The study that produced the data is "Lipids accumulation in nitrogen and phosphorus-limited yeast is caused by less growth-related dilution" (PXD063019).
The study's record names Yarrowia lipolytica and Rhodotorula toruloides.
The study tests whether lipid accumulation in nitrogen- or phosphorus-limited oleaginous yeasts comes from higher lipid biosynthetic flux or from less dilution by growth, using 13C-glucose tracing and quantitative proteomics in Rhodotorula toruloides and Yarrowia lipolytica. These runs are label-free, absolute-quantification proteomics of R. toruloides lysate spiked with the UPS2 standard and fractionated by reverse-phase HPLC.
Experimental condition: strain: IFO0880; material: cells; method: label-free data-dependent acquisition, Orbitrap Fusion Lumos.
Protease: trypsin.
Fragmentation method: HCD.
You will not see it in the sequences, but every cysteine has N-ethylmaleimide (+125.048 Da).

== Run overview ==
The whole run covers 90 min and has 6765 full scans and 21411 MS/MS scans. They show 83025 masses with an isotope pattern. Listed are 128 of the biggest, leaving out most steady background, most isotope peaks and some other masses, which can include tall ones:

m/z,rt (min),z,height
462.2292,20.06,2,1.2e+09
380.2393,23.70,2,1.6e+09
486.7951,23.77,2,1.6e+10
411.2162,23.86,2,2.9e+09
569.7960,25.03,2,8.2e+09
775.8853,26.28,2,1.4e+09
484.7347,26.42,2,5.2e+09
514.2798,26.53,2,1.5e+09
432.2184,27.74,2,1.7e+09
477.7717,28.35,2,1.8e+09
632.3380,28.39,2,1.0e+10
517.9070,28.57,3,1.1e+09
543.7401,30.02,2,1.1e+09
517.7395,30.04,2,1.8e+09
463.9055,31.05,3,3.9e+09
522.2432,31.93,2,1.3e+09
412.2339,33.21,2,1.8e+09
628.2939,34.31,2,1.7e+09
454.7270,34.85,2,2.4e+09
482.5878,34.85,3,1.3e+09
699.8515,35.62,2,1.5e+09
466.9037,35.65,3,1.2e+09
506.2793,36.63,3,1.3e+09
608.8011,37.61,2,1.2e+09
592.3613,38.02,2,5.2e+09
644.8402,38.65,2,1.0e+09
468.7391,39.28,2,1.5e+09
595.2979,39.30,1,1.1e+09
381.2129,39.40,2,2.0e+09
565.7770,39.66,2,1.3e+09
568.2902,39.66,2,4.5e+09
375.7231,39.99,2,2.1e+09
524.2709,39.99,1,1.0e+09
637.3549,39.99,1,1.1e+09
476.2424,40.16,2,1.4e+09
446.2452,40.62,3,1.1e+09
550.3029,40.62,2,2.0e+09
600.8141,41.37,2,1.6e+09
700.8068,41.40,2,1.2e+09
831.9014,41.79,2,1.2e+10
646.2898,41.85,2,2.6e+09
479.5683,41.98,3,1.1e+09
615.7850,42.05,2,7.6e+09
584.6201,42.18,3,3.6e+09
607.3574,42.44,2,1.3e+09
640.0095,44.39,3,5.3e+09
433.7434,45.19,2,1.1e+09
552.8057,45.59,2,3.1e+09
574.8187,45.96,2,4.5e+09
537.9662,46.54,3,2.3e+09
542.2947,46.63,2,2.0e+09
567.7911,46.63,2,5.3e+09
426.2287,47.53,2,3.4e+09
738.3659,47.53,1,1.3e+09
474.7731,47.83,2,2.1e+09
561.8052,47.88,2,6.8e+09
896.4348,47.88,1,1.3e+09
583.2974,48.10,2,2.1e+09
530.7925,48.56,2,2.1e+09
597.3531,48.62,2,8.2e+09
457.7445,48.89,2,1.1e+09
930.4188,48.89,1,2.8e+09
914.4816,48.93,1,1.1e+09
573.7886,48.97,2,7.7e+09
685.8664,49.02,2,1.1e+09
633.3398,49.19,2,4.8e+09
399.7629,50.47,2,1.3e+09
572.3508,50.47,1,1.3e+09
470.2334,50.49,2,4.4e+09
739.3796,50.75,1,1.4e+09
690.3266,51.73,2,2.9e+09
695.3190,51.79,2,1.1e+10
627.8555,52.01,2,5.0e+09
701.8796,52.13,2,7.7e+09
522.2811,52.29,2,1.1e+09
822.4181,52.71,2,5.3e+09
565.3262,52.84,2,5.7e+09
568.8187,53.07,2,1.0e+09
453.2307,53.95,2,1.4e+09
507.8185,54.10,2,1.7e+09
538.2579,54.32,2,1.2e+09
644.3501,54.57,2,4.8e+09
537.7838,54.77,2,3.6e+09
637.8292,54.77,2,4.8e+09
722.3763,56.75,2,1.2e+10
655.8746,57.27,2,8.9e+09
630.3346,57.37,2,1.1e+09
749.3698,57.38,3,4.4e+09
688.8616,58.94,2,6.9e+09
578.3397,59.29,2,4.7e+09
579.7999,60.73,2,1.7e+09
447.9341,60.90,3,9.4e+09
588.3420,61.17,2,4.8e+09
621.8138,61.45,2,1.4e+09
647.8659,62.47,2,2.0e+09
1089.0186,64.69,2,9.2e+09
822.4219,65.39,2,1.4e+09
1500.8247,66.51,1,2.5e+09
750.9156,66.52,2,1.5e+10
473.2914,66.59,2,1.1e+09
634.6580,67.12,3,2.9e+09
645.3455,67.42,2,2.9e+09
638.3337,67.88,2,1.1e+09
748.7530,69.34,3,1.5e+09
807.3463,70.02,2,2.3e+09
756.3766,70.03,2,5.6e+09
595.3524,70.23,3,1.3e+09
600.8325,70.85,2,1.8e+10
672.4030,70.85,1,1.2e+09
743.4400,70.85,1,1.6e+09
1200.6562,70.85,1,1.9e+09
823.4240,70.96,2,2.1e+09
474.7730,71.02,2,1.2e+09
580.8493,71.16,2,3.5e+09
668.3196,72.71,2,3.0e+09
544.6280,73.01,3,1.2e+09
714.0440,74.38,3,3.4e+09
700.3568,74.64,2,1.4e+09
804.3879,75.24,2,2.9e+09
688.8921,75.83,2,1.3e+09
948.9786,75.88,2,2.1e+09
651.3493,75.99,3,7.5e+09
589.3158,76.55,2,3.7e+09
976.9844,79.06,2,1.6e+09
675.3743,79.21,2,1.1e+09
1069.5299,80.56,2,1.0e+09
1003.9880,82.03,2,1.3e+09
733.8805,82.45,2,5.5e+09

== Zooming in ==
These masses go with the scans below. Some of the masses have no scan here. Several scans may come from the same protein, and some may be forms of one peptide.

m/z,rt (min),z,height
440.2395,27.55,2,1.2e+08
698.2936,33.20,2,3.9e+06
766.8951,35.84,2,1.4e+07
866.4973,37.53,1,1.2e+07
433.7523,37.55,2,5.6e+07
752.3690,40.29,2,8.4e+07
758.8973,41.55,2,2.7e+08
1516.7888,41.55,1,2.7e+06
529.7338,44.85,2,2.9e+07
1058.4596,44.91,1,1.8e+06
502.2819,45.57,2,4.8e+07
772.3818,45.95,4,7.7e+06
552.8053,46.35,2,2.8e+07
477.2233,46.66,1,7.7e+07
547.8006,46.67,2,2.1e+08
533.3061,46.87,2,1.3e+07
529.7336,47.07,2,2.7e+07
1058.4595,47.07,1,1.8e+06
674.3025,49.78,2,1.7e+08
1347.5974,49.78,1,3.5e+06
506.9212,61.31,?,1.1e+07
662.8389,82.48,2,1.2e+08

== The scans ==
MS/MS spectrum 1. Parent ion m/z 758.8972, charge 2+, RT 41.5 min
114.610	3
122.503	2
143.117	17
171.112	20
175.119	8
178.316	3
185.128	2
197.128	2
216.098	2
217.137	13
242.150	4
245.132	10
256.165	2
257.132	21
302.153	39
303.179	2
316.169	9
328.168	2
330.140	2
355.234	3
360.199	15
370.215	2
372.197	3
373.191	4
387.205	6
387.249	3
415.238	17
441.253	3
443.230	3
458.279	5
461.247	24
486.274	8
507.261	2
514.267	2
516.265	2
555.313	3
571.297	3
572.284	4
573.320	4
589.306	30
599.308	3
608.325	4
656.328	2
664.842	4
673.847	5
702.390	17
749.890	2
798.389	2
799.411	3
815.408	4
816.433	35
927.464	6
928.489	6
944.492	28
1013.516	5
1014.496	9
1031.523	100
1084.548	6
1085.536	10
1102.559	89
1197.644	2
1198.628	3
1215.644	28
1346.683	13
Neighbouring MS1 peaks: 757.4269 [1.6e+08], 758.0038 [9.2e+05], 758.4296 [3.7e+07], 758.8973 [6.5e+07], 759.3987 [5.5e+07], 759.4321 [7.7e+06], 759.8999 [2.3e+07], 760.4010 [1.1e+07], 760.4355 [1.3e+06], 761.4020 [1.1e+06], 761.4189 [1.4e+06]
Likeliest peptide: AVMLASQNIQTGQR
Conf.: secure
From: acetyl-CoA C-acetyltransferase (AAT19DRAFT_8678, A0A2T0AI07)
Peak labels: 143.117 is a(2); 171.112 is b(2); 175.119 is y(1); 185.128 is int(LA); 216.098 is int(SQ); 217.137 is int(ML-CO); 242.150 is int(IQ); 245.132 is int(ML); 302.153 is b(3); 303.179 is y(2); 316.169 is int(MLA); 330.140 is int(SQN); 360.199 is y(3); 415.238 is b(4); 458.279 is a(5); 461.247 is y(4); 486.274 is b(5); 507.261 is y(9)-H2O(2+); 516.265 is y(9)(2+); 571.297 is y(5)-H2O; 572.284 is y(5)-NH3; 589.306 is y(5); 608.325 is y(11)(2+); 664.842 is y(12)-H2O(2+); 673.847 is y(12)(2+); 702.390 is y(6); 749.890 is p-H2O(2+); 798.389 is b(8)-NH3; 799.411 is y(7)-NH3; 815.408 is b(8); 816.433 is y(7); 927.464 is y(8)-NH3; 928.489 is b(9); 944.492 is y(8); 1013.516 is y(9)-H2O; 1014.496 is y(9)-NH3; 1031.523 is y(9); 1084.548 is y(10)-H2O; 1085.536 is y(10)-NH3; 1102.559 is y(10); 1197.644 is y(11)-H2O; 1198.628 is y(11)-NH3; 1215.644 is y(11); 1346.683 is y(12)

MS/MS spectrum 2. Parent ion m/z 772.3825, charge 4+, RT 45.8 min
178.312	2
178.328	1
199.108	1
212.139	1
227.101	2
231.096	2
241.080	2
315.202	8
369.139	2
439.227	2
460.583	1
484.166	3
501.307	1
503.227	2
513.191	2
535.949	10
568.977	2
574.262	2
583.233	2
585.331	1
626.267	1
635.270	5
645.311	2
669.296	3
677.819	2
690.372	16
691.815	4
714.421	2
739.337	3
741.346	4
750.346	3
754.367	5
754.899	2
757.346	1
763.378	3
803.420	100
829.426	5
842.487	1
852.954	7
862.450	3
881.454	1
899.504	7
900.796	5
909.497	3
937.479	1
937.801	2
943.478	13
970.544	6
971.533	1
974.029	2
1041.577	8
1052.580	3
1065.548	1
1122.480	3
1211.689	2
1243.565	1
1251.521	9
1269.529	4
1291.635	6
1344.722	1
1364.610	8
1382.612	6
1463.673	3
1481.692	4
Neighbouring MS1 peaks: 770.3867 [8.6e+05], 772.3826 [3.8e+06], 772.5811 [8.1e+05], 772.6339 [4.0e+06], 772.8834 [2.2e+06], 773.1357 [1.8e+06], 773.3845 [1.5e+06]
Likeliest peptide: EEQDVRPNGDELVPEPQRDVAGAAAQPAK
Conf.: probable
From: BY PROTMAP: gi|647394383|emb|CDR35612.1| RHTO0S01e03246g1_1 [Rhodosporidium toruloides] (FGENESH: predicted gene_10.214, A0A0K3CQN2)
Peak labels: 199.108 is int(PE-CO); 227.101 is int(PE); 231.096 is a(2); 241.080 is b(2)-H2O; 315.202 is y(3); 369.139 is b(3)-H2O; 460.583 is y(14)(3+); 484.166 is b(4)-H2O; 513.191 is int(PNGDE); 535.949 is y(16)(3+); 568.977 is y(17)(3+); 583.233 is b(5)-H2O; 585.331 is y(6); 626.267 is b(11)-H2O(2+); 635.270 is b(11)(2+); 690.372 is y(14)(2+); 691.815 is b(12)(2+); 739.337 is b(6)-H2O; 741.346 is b(13)(2+); 754.899 is y(15)(2+); 757.346 is b(6); 803.420 is y(16)(2+); 829.426 is y(24)(3+); 852.954 is y(17)(2+); 862.450 is y(25)(3+); 900.796 is y(26)(3+); 909.497 is y(18)(2+); 943.478 is y(27)(3+); 1122.480 is b(10)-H2O; 1251.521 is b(11)-H2O; 1269.529 is b(11); 1364.610 is b(12)-H2O; 1382.612 is b(12); 1463.673 is b(13)-H2O; 1481.692 is b(13)

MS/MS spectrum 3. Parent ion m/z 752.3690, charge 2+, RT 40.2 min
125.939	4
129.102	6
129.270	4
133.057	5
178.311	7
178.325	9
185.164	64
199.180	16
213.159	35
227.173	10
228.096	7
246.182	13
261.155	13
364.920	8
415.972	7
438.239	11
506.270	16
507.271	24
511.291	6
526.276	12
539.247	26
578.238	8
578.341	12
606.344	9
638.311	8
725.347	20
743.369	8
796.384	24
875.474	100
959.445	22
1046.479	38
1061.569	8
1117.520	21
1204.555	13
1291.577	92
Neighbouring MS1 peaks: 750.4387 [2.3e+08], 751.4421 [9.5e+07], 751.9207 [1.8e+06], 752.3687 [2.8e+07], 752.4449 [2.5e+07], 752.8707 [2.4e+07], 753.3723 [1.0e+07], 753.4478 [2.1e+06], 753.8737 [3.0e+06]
Likeliest peptide: IVSSASYASVYDNK
Conf.: secure
From: BY PROTMAP: gi|647394383|emb|CDR35612.1| RHTO0S01e03246g1_1 [Rhodosporidium toruloides] (FGENESH: predicted gene_10.214, A0A0K3CQN2)
Peak labels: 129.102 is y(1)-H2O; 185.164 is a(2); 213.159 is b(2); 261.155 is y(2); 539.247 is y(4); 638.311 is y(5); 725.347 is y(6); 743.369 is p-H2O(2+); 796.384 is y(7); 959.445 is y(8); 1046.479 is y(9); 1117.520 is y(10); 1204.555 is y(11); 1291.577 is y(12)

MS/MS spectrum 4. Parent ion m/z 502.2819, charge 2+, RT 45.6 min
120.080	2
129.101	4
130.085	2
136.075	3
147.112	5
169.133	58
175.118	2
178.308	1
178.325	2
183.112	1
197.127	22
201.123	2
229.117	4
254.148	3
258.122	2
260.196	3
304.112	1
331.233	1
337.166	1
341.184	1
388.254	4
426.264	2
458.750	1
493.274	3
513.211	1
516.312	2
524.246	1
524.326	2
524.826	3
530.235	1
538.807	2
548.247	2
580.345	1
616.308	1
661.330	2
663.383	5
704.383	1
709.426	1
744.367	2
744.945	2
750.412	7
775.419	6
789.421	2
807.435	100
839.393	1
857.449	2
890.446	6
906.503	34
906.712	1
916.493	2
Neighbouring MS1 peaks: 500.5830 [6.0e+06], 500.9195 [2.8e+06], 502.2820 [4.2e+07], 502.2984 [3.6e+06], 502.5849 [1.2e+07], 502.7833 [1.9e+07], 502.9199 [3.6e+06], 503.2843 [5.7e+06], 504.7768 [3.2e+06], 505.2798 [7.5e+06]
Likeliest peptide: PVGSFQGALK
Conf.: secure
From: acetyl-CoA C-acetyltransferase (AAT19DRAFT_8678, A0A2T0AI07)
Peak labels: 120.080 is Imm-F; 129.101 is y(1)-H2O; 130.085 is y(1)-NH3; 147.112 is y(1); 169.133 is a(2); 197.127 is b(2); 254.148 is b(3); 260.196 is y(2); 331.233 is y(3); 341.184 is b(4); 388.254 is y(4); 493.274 is p-H2O(2+); 516.312 is y(5); 616.308 is b(6); 663.383 is y(6); 744.367 is b(8); 750.412 is y(7); 789.421 is y(8)-H2O; 807.435 is y(8); 857.449 is b(9); 906.503 is y(9)

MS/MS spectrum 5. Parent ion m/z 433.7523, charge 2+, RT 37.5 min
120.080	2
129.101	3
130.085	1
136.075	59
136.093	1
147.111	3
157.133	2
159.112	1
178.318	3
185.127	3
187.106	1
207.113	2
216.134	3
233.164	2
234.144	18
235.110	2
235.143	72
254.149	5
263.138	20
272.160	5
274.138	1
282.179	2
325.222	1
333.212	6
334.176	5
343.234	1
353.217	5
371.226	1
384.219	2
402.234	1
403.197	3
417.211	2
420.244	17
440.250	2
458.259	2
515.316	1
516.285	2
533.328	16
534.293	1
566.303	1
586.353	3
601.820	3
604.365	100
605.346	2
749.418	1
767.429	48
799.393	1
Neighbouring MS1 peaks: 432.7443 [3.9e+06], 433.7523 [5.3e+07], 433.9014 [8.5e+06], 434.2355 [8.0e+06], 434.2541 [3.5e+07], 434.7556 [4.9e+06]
Likeliest peptide: VYALSVSK
Conf.: secure
From: BY PROTMAP: gi|472584823|gb|EMS22398.1| cell cycle arrest protein BUB3 [Rhodosporidium toruloides NP11] gi|647401042|emb|CDR46980.1| RHTO0S13e04346g1_1 [Rhodosporidium toruloides] (FGENESH: predicted gene_18.70, A0A0K3CRC7)
Peak labels: 129.101 is y(1)-H2O; 130.085 is y(1)-NH3; 136.075 is Imm-Y; 147.111 is y(1); 157.133 is int(AL-CO); 159.112 is int(SV-CO); 185.127 is int(AL); 187.106 is int(SV); 216.134 is y(2)-H2O; 234.144 is y(2); 235.143 is a(2); 254.149 is int(ALS-H2O); 263.138 is b(2); 272.160 is int(ALS); 274.138 is int(SVS); 333.212 is y(3); 334.176 is b(3); 371.226 is int(ALSV); 384.219 is y(7)(2+); 402.234 is y(4)-H2O; 420.244 is y(4); 515.316 is y(5)-H2O; 516.285 is b(5)-H2O; 533.328 is y(5); 534.293 is b(5); 586.353 is y(6)-H2O; 604.365 is y(6); 749.418 is y(7)-H2O; 767.429 is y(7)

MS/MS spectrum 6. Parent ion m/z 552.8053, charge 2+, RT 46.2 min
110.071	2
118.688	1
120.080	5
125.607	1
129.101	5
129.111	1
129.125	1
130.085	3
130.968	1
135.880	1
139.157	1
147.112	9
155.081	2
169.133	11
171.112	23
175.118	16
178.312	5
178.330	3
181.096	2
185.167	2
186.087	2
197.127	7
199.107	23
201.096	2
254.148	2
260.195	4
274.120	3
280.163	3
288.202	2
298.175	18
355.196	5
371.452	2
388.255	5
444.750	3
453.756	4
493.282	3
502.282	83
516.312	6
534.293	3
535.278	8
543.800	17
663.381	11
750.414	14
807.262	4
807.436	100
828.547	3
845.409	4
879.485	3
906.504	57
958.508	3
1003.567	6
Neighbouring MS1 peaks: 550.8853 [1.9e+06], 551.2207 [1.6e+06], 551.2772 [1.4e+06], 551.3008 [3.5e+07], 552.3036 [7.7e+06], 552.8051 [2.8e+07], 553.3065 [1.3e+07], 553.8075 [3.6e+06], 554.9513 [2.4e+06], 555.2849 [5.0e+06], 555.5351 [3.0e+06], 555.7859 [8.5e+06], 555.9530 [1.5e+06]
Compared with scan 4, this peptide measures about 101.05 Da heavier. Recurring here: scan 4's y(1), y(2), y(4), y(5), y(6), y(7), y(8) and y(9). Shifted by that mass: that scan's b(2) to 298.175 (b(3) here), b(3) to 355.196 (b(4) here), b(8) to 845.409 (b(9) here), b(9) to 958.508 (b(10) here).
Likeliest peptide: TPVGSFQGALK
Conf.: secure
From: acetyl-CoA C-acetyltransferase (AAT19DRAFT_8678, A0A2T0AI07)
Peak labels: 120.080 is Imm-F; 129.101 is y(1)-H2O; 130.085 is y(1)-NH3; 147.112 is y(1); 169.133 is int(PV-CO); 171.112 is a(2); 181.096 is b(2)-H2O; 186.087 is int(QG); 197.127 is int(PV); 199.107 is b(2); 254.148 is int(PVG); 260.195 is y(2); 280.163 is b(3)-H2O; 298.175 is b(3); 355.196 is b(4); 388.255 is y(4); 444.750 is y(9)-H2O(2+); 453.756 is y(9)(2+); 493.282 is y(10)-H2O(2+); 502.282 is y(10)(2+); 516.312 is y(5); 543.800 is p-H2O(2+); 663.381 is y(6); 750.414 is y(7); 807.436 is y(8); 845.409 is b(9); 906.504 is y(9); 958.508 is b(10); 1003.567 is y(10)

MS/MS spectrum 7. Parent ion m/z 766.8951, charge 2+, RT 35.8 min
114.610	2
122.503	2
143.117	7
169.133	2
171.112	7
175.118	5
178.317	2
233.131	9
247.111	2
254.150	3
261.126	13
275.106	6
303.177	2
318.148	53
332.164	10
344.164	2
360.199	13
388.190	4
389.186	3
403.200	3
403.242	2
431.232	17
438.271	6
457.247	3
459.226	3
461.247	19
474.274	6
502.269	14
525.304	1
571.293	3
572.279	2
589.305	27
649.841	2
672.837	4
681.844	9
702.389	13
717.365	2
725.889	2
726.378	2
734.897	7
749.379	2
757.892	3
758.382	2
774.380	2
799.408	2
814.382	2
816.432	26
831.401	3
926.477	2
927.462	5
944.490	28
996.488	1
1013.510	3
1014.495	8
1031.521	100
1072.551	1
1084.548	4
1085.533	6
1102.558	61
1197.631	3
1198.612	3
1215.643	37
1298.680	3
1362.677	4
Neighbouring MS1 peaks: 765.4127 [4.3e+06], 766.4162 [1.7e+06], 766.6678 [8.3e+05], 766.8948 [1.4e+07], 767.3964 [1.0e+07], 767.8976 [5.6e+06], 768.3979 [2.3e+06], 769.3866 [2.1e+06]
Against scan 1, this peptide measures about 16.00 Da heavier. Recurring here: that scan's y(2), y(3), y(4), y(6), y(7), y(9), y(10) and y(11). Shifted by that mass: that scan's b(3) to 318.148, b(4) to 431.232, b(5) to 502.269, b(8) to 831.401, b(9) to 944.490.
Likeliest peptide: AVM[Oxidation]LASQNIQTGQR
Conf.: secure
From: acetyl-CoA C-acetyltransferase (AAT19DRAFT_8678, A0A2T0AI07)
Peak labels: 143.117 is a(2); 171.112 is b(2); 175.118 is y(1); 233.131 is int(M[Oxidation]L-CO); 247.111 is int(VM[Oxidation]); 254.150 is b(3)-CH4SO; 261.126 is int(M[Oxidation]L); 303.177 is y(2); 318.148 is b(3); 332.164 is int(M[Oxidation]LA); 360.199 is y(3); 431.232 is b(4); 438.271 is b(5)-CH4SO; 461.247 is y(4); 474.274 is a(5); 502.269 is b(5); 525.304 is b(6)-CH4SO; 571.293 is b(6)-H2O; 572.279 is y(5)-NH3; 589.305 is b(6); 649.841 is y(12)-CH4SO(2+); 672.837 is y(12)-H2O(2+); 681.844 is y(12)(2+); 702.389 is y(6); 717.365 is b(7); 734.897 is p-CH4SO(2+); 757.892 is p-H2O(2+); 758.382 is p-NH3(2+); 799.408 is y(7)-NH3; 814.382 is b(8)-NH3; 816.432 is y(7); 831.401 is b(8); 926.477 is b(9)-H2O; 927.462 is b(9)-NH3; 944.490 is b(9); 1013.510 is y(9)-H2O; 1014.495 is y(9)-NH3; 1031.521 is y(9); 1072.551 is b(10); 1084.548 is y(10)-H2O; 1085.533 is y(10)-NH3; 1102.558 is y(10); 1197.631 is y(11)-H2O; 1198.612 is y(11)-NH3; 1215.643 is y(11); 1298.680 is y(12)-CH4SO; 1362.677 is y(12)

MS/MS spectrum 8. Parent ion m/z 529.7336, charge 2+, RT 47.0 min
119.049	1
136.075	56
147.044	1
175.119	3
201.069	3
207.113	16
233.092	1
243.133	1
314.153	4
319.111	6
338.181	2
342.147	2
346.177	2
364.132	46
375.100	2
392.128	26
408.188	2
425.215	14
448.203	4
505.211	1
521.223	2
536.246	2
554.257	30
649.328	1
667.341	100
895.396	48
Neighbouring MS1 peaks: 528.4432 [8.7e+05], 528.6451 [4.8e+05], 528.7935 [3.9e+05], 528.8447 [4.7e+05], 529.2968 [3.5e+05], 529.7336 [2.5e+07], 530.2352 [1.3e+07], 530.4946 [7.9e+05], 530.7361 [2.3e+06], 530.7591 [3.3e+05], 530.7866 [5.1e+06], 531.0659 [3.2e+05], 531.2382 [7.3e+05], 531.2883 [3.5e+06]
Likeliest peptide: YCLESYR
Conf.: secure
From: acetyl-CoA C-acetyltransferase (AAT19DRAFT_8678, A0A2T0AI07)
Peak labels: 136.075 is Imm-Y; 175.119 is y(1); 243.133 is int(LE); 314.153 is int(CL-CO); 338.181 is y(2); 342.147 is int(CL); 364.132 is a(2); 392.128 is b(2); 408.188 is y(3)-NH3; 425.215 is y(3); 448.203 is y(6)(2+); 505.211 is b(3); 521.223 is p-NH3(2+); 536.246 is y(4)-H2O; 554.257 is y(4); 649.328 is y(5)-H2O; 667.341 is y(5); 895.396 is y(6)

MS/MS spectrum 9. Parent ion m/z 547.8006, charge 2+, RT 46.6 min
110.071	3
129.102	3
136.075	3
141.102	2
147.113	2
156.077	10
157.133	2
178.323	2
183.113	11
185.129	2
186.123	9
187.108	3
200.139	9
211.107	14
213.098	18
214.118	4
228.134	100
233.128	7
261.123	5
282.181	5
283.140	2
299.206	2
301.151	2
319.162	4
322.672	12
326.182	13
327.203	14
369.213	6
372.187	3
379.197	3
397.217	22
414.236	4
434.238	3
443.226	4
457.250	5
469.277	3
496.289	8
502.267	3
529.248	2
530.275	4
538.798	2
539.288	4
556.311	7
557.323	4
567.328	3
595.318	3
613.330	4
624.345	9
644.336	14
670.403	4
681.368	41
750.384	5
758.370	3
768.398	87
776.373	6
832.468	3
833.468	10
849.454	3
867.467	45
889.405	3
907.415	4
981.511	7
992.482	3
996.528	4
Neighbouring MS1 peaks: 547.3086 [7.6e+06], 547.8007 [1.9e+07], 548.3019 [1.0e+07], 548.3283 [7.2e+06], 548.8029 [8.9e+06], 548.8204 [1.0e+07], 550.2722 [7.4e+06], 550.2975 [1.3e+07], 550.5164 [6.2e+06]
Likeliest peptide: LNVSGGAVALGH
Conf.: secure
From: acetyl-CoA C-acetyltransferase (AAT19DRAFT_8678, A0A2T0AI07)
Peak labels: 110.071 is Imm-H; 156.077 is y(1); 157.133 is int(AL-CO); 185.129 is int(AL); 186.123 is int(NV-CO); 187.108 is int(VS); 200.139 is a(2); 211.107 is b(2)-NH3; 213.098 is y(2); 214.118 is int(NV); 228.134 is b(2); 283.140 is int(NVS-H2O); 299.206 is a(3); 301.151 is int(NVS); 326.182 is y(3); 327.203 is b(3); 397.217 is y(4); 414.236 is b(4); 434.238 is y(10)(2+); 496.289 is y(5); 538.798 is p-H2O(2+); 539.288 is p-NH3(2+); 567.328 is y(6); 624.345 is y(7); 681.368 is y(8); 750.384 is y(9)-H2O; 768.398 is y(9); 849.454 is y(10)-H2O; 867.467 is y(10); 981.511 is y(11)

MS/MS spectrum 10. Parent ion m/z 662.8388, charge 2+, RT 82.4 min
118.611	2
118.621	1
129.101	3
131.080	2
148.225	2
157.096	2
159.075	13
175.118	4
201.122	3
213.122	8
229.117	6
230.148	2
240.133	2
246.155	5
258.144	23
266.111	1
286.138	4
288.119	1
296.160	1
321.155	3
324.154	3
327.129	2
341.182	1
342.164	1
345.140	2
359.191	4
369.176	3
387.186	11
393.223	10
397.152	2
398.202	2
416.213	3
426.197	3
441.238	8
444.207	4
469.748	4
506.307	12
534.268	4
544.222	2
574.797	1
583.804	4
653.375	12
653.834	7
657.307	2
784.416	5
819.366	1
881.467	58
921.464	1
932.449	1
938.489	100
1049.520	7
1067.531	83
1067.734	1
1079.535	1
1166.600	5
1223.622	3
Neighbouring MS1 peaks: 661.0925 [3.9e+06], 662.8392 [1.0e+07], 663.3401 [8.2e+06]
Likeliest peptide: TGVEGPMFLFAR
Conf.: secure
From: BY PROTMAP: gi|647394383|emb|CDR35612.1| RHTO0S01e03246g1_1 [Rhodosporidium toruloides] (FGENESH: predicted gene_10.214, A0A0K3CQN2)
Peak labels: 129.101 is int(GV-CO); 131.080 is a(2); 157.096 is int(GV); 159.075 is b(2); 175.118 is y(1); 201.122 is int(VE-CO); 229.117 is int(VE); 230.148 is a(3); 240.133 is b(3)-H2O; 246.155 is y(2); 258.144 is b(3); 286.138 is int(GVE); 359.191 is a(4); 369.176 is b(4)-H2O; 387.186 is b(4); 393.223 is y(3); 416.213 is a(5); 426.197 is b(5)-H2O; 441.238 is y(7)(2+); 444.207 is b(5); 469.748 is y(8)(2+); 506.307 is y(4); 534.268 is y(9)(2+); 574.797 is y(10)-H2O(2+); 583.804 is y(10)(2+); 653.375 is y(5); 653.834 is p-H2O(2+); 784.416 is y(6); 819.366 is b(8); 881.467 is y(7); 921.464 is y(8)-NH3; 932.449 is b(9); 938.489 is y(8); 1049.520 is y(9)-H2O; 1067.531 is y(9); 1166.600 is y(10); 1223.622 is y(11)

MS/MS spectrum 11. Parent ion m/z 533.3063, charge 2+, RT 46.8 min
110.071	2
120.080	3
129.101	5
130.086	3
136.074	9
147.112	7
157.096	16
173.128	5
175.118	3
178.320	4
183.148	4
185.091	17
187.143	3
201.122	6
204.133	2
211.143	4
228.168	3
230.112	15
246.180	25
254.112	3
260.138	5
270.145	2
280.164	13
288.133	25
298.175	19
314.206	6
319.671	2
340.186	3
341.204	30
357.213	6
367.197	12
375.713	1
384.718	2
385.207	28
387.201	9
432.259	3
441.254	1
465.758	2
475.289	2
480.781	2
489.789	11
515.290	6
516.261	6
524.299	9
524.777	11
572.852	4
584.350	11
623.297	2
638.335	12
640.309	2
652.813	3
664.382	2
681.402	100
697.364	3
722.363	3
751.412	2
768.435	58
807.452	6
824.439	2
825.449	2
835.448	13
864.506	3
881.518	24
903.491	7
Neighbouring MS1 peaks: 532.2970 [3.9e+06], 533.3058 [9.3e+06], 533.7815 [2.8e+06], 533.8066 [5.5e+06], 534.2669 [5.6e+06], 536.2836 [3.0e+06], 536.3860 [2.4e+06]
Likeliest peptide: SPLSPPQLAR
Conf.: probable
From: BY PROTMAP: gi|647394383|emb|CDR35612.1| RHTO0S01e03246g1_1 [Rhodosporidium toruloides] (FGENESH: predicted gene_10.214, A0A0K3CQN2)
Peak labels: 157.096 is a(2); 173.128 is int(LS-CO); 175.118 is y(1); 183.148 is int(PL-CO); 185.091 is b(2); 201.122 is int(LS); 211.143 is int(PL); 280.164 is b(3)-H2O; 298.175 is b(3); 341.204 is y(6)(2+); 357.213 is a(4); 367.197 is b(4)-H2O; 375.713 is y(7)-H2O(2+); 384.718 is y(7)(2+); 385.207 is b(4); 432.259 is y(8)-H2O(2+); 480.781 is y(9)-H2O(2+); 489.789 is y(9)(2+); 524.299 is p-H2O(2+); 584.350 is y(5); 664.382 is y(6)-NH3; 681.402 is y(6); 751.412 is y(7)-NH3; 768.435 is y(7); 881.518 is y(8)

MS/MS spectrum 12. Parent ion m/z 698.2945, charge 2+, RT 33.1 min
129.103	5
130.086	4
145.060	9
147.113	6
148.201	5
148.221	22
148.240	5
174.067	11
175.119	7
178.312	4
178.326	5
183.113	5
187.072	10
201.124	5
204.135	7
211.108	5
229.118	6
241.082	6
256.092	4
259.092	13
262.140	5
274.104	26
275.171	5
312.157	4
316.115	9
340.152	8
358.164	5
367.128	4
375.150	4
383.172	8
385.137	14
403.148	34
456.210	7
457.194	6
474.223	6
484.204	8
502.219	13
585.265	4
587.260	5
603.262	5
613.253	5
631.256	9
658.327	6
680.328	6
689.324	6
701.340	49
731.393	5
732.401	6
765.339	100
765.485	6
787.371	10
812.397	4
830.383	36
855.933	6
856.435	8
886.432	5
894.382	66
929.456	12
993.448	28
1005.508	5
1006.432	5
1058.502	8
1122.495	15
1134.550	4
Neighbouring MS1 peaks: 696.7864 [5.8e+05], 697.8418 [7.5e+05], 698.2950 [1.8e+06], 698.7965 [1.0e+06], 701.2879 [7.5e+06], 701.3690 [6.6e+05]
Likeliest peptide: SGEEVEPW[Dioxidation]QM[Oxidation]R
Conf.: probable
From: BY PROTMAP: gi|472584823|gb|EMS22398.1| cell cycle arrest protein BUB3 [Rhodosporidium toruloides NP11] gi|647401042|emb|CDR46980.1| RHTO0S13e04346g1_1 [Rhodosporidium toruloides] (FGENESH: predicted gene_18.70, A0A0K3CRC7)
Peak labels: 145.060 is b(2); 175.119 is y(1); 187.072 is int(GE); 201.124 is int(EV-CO); 211.108 is int(EV-H2O); 229.118 is int(EV); 241.082 is int(EE-H2O); 256.092 is b(3)-H2O; 259.092 is int(EE); 274.104 is b(3); 316.115 is int(GEE); 340.152 is int(EEV-H2O); 358.164 is int(EEV); 375.150 is a(4); 383.172 is y(5)(2+); 385.137 is b(4)-H2O; 403.148 is b(4); 474.223 is a(5); 484.204 is b(5)-H2O; 502.219 is b(5); 603.262 is a(6); 613.253 is b(6)-H2O; 631.256 is b(6); 701.340 is y(5)-CH4SO; 765.339 is y(5); 830.383 is y(6)-CH4SO; 894.382 is y(6); 929.456 is y(7)-CH4SO; 993.448 is y(7); 1122.495 is y(8)

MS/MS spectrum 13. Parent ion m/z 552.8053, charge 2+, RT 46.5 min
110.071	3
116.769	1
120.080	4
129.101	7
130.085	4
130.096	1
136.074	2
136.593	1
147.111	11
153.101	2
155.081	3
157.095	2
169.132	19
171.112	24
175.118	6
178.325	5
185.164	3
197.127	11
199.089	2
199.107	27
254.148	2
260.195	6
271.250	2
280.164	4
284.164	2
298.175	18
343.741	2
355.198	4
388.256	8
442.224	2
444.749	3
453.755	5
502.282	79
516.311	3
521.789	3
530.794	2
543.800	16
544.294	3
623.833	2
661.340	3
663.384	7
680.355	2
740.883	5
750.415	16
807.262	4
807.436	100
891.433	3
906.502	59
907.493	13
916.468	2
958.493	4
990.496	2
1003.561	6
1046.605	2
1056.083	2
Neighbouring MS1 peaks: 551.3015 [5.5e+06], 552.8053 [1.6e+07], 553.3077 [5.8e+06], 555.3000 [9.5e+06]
The same precursor as scan 6 and at about the same time. Recurring here: that scan's y(5), y(6), y(7), y(8), y(9), y(9)(2+), y(10) and y(10)(2+).
Likeliest peptide: TPVGSFQGALK
Conf.: secure
From: acetyl-CoA C-acetyltransferase (AAT19DRAFT_8678, A0A2T0AI07)
Peak labels: 120.080 is Imm-F; 129.101 is y(1)-H2O; 130.085 is y(1)-NH3; 147.111 is y(1); 157.095 is int(VG); 169.132 is int(PV-CO); 171.112 is a(2); 197.127 is int(PV); 199.107 is b(2); 254.148 is int(PVG); 260.195 is y(2); 280.164 is b(3)-H2O; 298.175 is b(3); 355.198 is b(4); 388.256 is y(4); 442.224 is b(5); 444.749 is y(9)-H2O(2+); 453.755 is y(9)(2+); 502.282 is y(10)(2+); 516.311 is y(5); 543.800 is p-H2O(2+); 544.294 is p-NH3(2+); 663.384 is y(6); 750.415 is y(7); 807.436 is y(8); 906.502 is y(9); 958.493 is b(10); 1003.561 is y(10)

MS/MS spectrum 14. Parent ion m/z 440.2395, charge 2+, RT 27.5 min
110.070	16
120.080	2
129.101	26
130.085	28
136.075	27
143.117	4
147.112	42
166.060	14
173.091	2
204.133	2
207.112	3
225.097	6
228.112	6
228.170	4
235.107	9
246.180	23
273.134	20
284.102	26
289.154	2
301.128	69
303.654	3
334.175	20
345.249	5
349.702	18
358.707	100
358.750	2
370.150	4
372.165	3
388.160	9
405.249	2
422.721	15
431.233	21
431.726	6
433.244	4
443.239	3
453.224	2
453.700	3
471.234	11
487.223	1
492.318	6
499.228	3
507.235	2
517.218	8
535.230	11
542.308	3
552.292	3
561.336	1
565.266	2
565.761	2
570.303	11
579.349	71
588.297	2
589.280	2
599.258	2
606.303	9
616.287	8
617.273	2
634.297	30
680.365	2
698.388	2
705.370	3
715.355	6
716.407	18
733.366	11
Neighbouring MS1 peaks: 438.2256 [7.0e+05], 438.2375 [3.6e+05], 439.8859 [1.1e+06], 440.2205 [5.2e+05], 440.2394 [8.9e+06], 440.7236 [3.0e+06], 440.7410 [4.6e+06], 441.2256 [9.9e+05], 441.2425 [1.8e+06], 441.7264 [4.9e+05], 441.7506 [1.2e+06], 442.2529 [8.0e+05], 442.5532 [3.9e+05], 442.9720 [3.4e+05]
Likeliest peptide: YHSFVVK
Conf.: secure
From: Glycolipid transfer protein domain-containing protein (AAT19DRAFT_13578, A0A2T0ABY6)
Peak labels: 110.070 is Imm-H; 120.080 is Imm-F; 129.101 is y(1)-H2O; 130.085 is y(1)-NH3; 136.075 is Imm-Y; 147.112 is y(1); 207.112 is int(SF-CO); 225.097 is int(HS); 228.170 is y(2)-H2O; 235.107 is int(SF); 246.180 is y(2); 273.134 is a(2); 301.128 is b(2); 334.175 is int(SFV); 345.249 is y(3); 349.702 is y(6)-H2O(2+); 358.707 is y(6)(2+); 370.150 is b(3)-H2O; 372.165 is int(HSF); 388.160 is b(3); 431.233 is p-H2O(2+); 431.726 is p-NH3(2+); 433.244 is int(SFVV); 471.234 is int(HSFV); 492.318 is y(4); 507.235 is a(4); 517.218 is b(4)-H2O; 535.230 is b(4); 561.336 is y(5)-H2O; 579.349 is y(5); 606.303 is a(5); 616.287 is b(5)-H2O; 634.297 is b(5); 705.370 is a(6); 715.355 is b(6)-H2O; 716.407 is y(6); 733.366 is b(6)

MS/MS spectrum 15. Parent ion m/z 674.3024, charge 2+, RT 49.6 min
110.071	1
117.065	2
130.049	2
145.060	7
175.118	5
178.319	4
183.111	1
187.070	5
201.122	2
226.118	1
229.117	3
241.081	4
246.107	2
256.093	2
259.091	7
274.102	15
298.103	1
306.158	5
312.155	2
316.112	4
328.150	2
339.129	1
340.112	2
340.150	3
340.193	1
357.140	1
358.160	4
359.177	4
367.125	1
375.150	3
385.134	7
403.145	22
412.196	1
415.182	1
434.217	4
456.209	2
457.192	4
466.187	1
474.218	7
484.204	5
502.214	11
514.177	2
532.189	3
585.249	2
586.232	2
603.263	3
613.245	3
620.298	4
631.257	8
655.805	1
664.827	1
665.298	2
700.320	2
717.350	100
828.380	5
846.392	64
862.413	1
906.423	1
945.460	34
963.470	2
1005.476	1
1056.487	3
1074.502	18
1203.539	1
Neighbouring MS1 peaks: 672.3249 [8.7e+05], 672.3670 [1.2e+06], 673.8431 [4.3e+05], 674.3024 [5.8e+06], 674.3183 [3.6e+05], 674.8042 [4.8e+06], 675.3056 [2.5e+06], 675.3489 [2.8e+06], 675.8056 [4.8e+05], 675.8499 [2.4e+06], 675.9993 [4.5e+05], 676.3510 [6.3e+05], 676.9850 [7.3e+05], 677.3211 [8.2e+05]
Compared with scan 12, the neutral mass is about 47.98 Da lighter. Recurring here: that scan's b(2), b(3), b(4), b(5), b(6) and y(1). Moved by the same mass, divided by the ion's charge: scan 12's y(5) to 717.350, y(5)(2+) to 359.177, y(6) to 846.392, y(7) to 945.460, y(8) to 1074.502.
Likeliest peptide: SGEEVEPWQMR
Conf.: secure
From: BY PROTMAP: gi|472584823|gb|EMS22398.1| cell cycle arrest protein BUB3 [Rhodosporidium toruloides NP11] gi|647401042|emb|CDR46980.1| RHTO0S13e04346g1_1 [Rhodosporidium toruloides] (FGENESH: predicted gene_18.70, A0A0K3CRC7)
Peak labels: 117.065 is a(2); 145.060 is b(2); 175.118 is y(1); 187.070 is int(GE); 201.122 is int(EV-CO); 229.117 is int(EV); 241.081 is int(EE-H2O); 246.107 is a(3); 256.093 is b(3)-H2O; 259.091 is int(EE); 274.102 is b(3); 298.103 is int(GEE-H2O); 306.158 is y(2); 316.112 is int(GEE); 340.150 is int(EEV-H2O); 358.160 is int(EEV); 359.177 is y(5)(2+); 375.150 is a(4); 385.134 is b(4)-H2O; 403.145 is b(4); 412.196 is int(PWQ); 415.182 is y(6)-NH3(2+); 434.217 is y(3); 474.218 is a(5); 484.204 is b(5)-H2O; 502.214 is b(5); 603.263 is y(4)-NH3; 613.245 is b(6)-H2O; 620.298 is y(4); 631.257 is b(6); 665.298 is p-H2O(2+); 700.320 is y(5)-NH3; 717.350 is y(5); 828.380 is y(6)-H2O; 846.392 is y(6); 945.460 is y(7); 1056.487 is y(8)-H2O; 1074.502 is y(8); 1203.539 is y(9)

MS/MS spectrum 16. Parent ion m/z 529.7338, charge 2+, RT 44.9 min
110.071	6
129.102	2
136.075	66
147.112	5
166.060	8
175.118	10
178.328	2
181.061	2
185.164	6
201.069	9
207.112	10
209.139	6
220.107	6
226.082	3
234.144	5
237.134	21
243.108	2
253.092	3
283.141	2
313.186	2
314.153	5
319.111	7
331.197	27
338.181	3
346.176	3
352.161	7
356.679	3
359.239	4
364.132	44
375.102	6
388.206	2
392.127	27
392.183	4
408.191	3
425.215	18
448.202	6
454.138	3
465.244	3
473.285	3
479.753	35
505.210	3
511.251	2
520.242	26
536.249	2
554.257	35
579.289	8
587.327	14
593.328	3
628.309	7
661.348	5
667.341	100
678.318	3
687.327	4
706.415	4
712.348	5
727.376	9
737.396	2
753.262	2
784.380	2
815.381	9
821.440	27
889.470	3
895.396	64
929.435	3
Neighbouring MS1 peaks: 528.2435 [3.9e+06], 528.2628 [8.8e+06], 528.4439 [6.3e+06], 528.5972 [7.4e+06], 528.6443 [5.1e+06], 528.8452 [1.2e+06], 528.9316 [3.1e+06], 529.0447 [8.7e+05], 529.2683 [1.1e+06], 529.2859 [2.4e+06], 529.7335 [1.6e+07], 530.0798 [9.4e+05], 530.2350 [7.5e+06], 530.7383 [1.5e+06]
The same precursor as scan 8, but 2 min earlier. Recurring here: that scan's b(3), y(1), y(2), y(3), y(4), y(5), y(6) and y(6)(2+).
Likeliest peptide: YCLESYR
Conf.: secure
From: acetyl-CoA C-acetyltransferase (AAT19DRAFT_8678, A0A2T0AI07)
Peak labels: 136.075 is Imm-Y; 175.118 is y(1); 338.181 is y(2); 364.132 is a(2); 392.127 is b(2); 408.191 is y(3)-NH3; 425.215 is y(3); 448.202 is y(6)(2+); 505.210 is b(3); 536.249 is y(4)-H2O; 554.257 is y(4); 667.341 is y(5); 895.396 is y(6)

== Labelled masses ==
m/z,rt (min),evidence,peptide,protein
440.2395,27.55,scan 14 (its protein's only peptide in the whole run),YHSFVVK,Glycolipid transfer protein domain-containing protein (A0A2T0ABY6) (rests on one peptide)
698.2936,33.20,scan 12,SGEEVEPW[Dioxidation]QM[Oxidation]R,BY PROTMAP: gi|472584823|gb|EMS22398.1| cell cycle arrest protein BUB3 [Rhodosporidium toruloides NP11] gi|647401042|emb|CDR46980.1| RHTO0S13e04346g1_1 [Rhodosporidium toruloides] (A0A0K3CRC7)
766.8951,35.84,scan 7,AVM[Oxidation]LASQNIQTGQR,acetyl-CoA C-acetyltransferase (A0A2T0AI07)
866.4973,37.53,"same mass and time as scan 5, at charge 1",VYALSVSK,BY PROTMAP: gi|472584823|gb|EMS22398.1| cell cycle arrest protein BUB3 [Rhodosporidium toruloides NP11] gi|647401042|emb|CDR46980.1| RHTO0S13e04346g1_1 [Rhodosporidium toruloides] (A0A0K3CRC7)
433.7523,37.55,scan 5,VYALSVSK,BY PROTMAP: gi|472584823|gb|EMS22398.1| cell cycle arrest protein BUB3 [Rhodosporidium toruloides NP11] gi|647401042|emb|CDR46980.1| RHTO0S13e04346g1_1 [Rhodosporidium toruloides] (A0A0K3CRC7)
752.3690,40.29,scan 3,IVSSASYASVYDNK,BY PROTMAP: gi|647394383|emb|CDR35612.1| RHTO0S01e03246g1_1 [Rhodosporidium toruloides] (A0A0K3CQN2)
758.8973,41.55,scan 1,AVMLASQNIQTGQR,acetyl-CoA C-acetyltransferase (A0A2T0AI07)
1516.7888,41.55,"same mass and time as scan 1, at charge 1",AVMLASQNIQTGQR,acetyl-CoA C-acetyltransferase (A0A2T0AI07)
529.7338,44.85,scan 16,YCLESYR,acetyl-CoA C-acetyltransferase (A0A2T0AI07)
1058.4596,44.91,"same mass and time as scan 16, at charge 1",YCLESYR,acetyl-CoA C-acetyltransferase (A0A2T0AI07)
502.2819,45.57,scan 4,PVGSFQGALK,acetyl-CoA C-acetyltransferase (A0A2T0AI07)
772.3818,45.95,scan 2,EEQDVRPNGDELVPEPQRDVAGAAAQPAK,BY PROTMAP: gi|647394383|emb|CDR35612.1| RHTO0S01e03246g1_1 [Rhodosporidium toruloides] (A0A0K3CQN2)
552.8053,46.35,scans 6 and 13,TPVGSFQGALK,acetyl-CoA C-acetyltransferase (A0A2T0AI07)
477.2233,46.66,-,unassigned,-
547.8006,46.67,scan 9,LNVSGGAVALGH,acetyl-CoA C-acetyltransferase (A0A2T0AI07)
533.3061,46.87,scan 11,SPLSPPQLAR,BY PROTMAP: gi|647394383|emb|CDR35612.1| RHTO0S01e03246g1_1 [Rhodosporidium toruloides] (A0A0K3CQN2)
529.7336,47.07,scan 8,YCLESYR,acetyl-CoA C-acetyltransferase (A0A2T0AI07)
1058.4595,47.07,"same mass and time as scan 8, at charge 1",YCLESYR,acetyl-CoA C-acetyltransferase (A0A2T0AI07)
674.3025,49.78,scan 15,SGEEVEPWQMR,BY PROTMAP: gi|472584823|gb|EMS22398.1| cell cycle arrest protein BUB3 [Rhodosporidium toruloides NP11] gi|647401042|emb|CDR46980.1| RHTO0S13e04346g1_1 [Rhodosporidium toruloides] (A0A0K3CRC7)
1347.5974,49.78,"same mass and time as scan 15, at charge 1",SGEEVEPWQMR,BY PROTMAP: gi|472584823|gb|EMS22398.1| cell cycle arrest protein BUB3 [Rhodosporidium toruloides NP11] gi|647401042|emb|CDR46980.1| RHTO0S13e04346g1_1 [Rhodosporidium toruloides] (A0A0K3CRC7)
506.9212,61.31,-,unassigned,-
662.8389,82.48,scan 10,TGVEGPMFLFAR,BY PROTMAP: gi|647394383|emb|CDR35612.1| RHTO0S01e03246g1_1 [Rhodosporidium toruloides] (A0A0K3CQN2)

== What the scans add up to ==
- Scans 1, 4, 6, 7, 8, 9, 13 and 16: 5 peptides of acetyl-CoA C-acetyltransferase (AAT19DRAFT_8678, A0A2T0AI07). These scans cover residues 79-89, 161-174, 243-249 and 401-412 of its 454 residues.
- Scans 2, 3, 10 and 11: 4 peptides of BY PROTMAP: gi|647394383|emb|CDR35612.1| RHTO0S01e03246g1_1 [Rhodosporidium toruloides] (FGENESH: predicted gene_10.214, A0A0K3CQN2). These scans cover residues 28-41, 48-59, 470-498 and 512-521 of its 593 residues.
- Scans 5, 12 and 15: 2 peptides of BY PROTMAP: gi|472584823|gb|EMS22398.1| cell cycle arrest protein BUB3 [Rhodosporidium toruloides NP11] gi|647401042|emb|CDR46980.1| RHTO0S13e04346g1_1 [Rhodosporidium toruloides] (FGENESH: predicted gene_18.70, A0A0K3CRC7). These scans cover residues 146-153 and 182-192 of its 348 residues.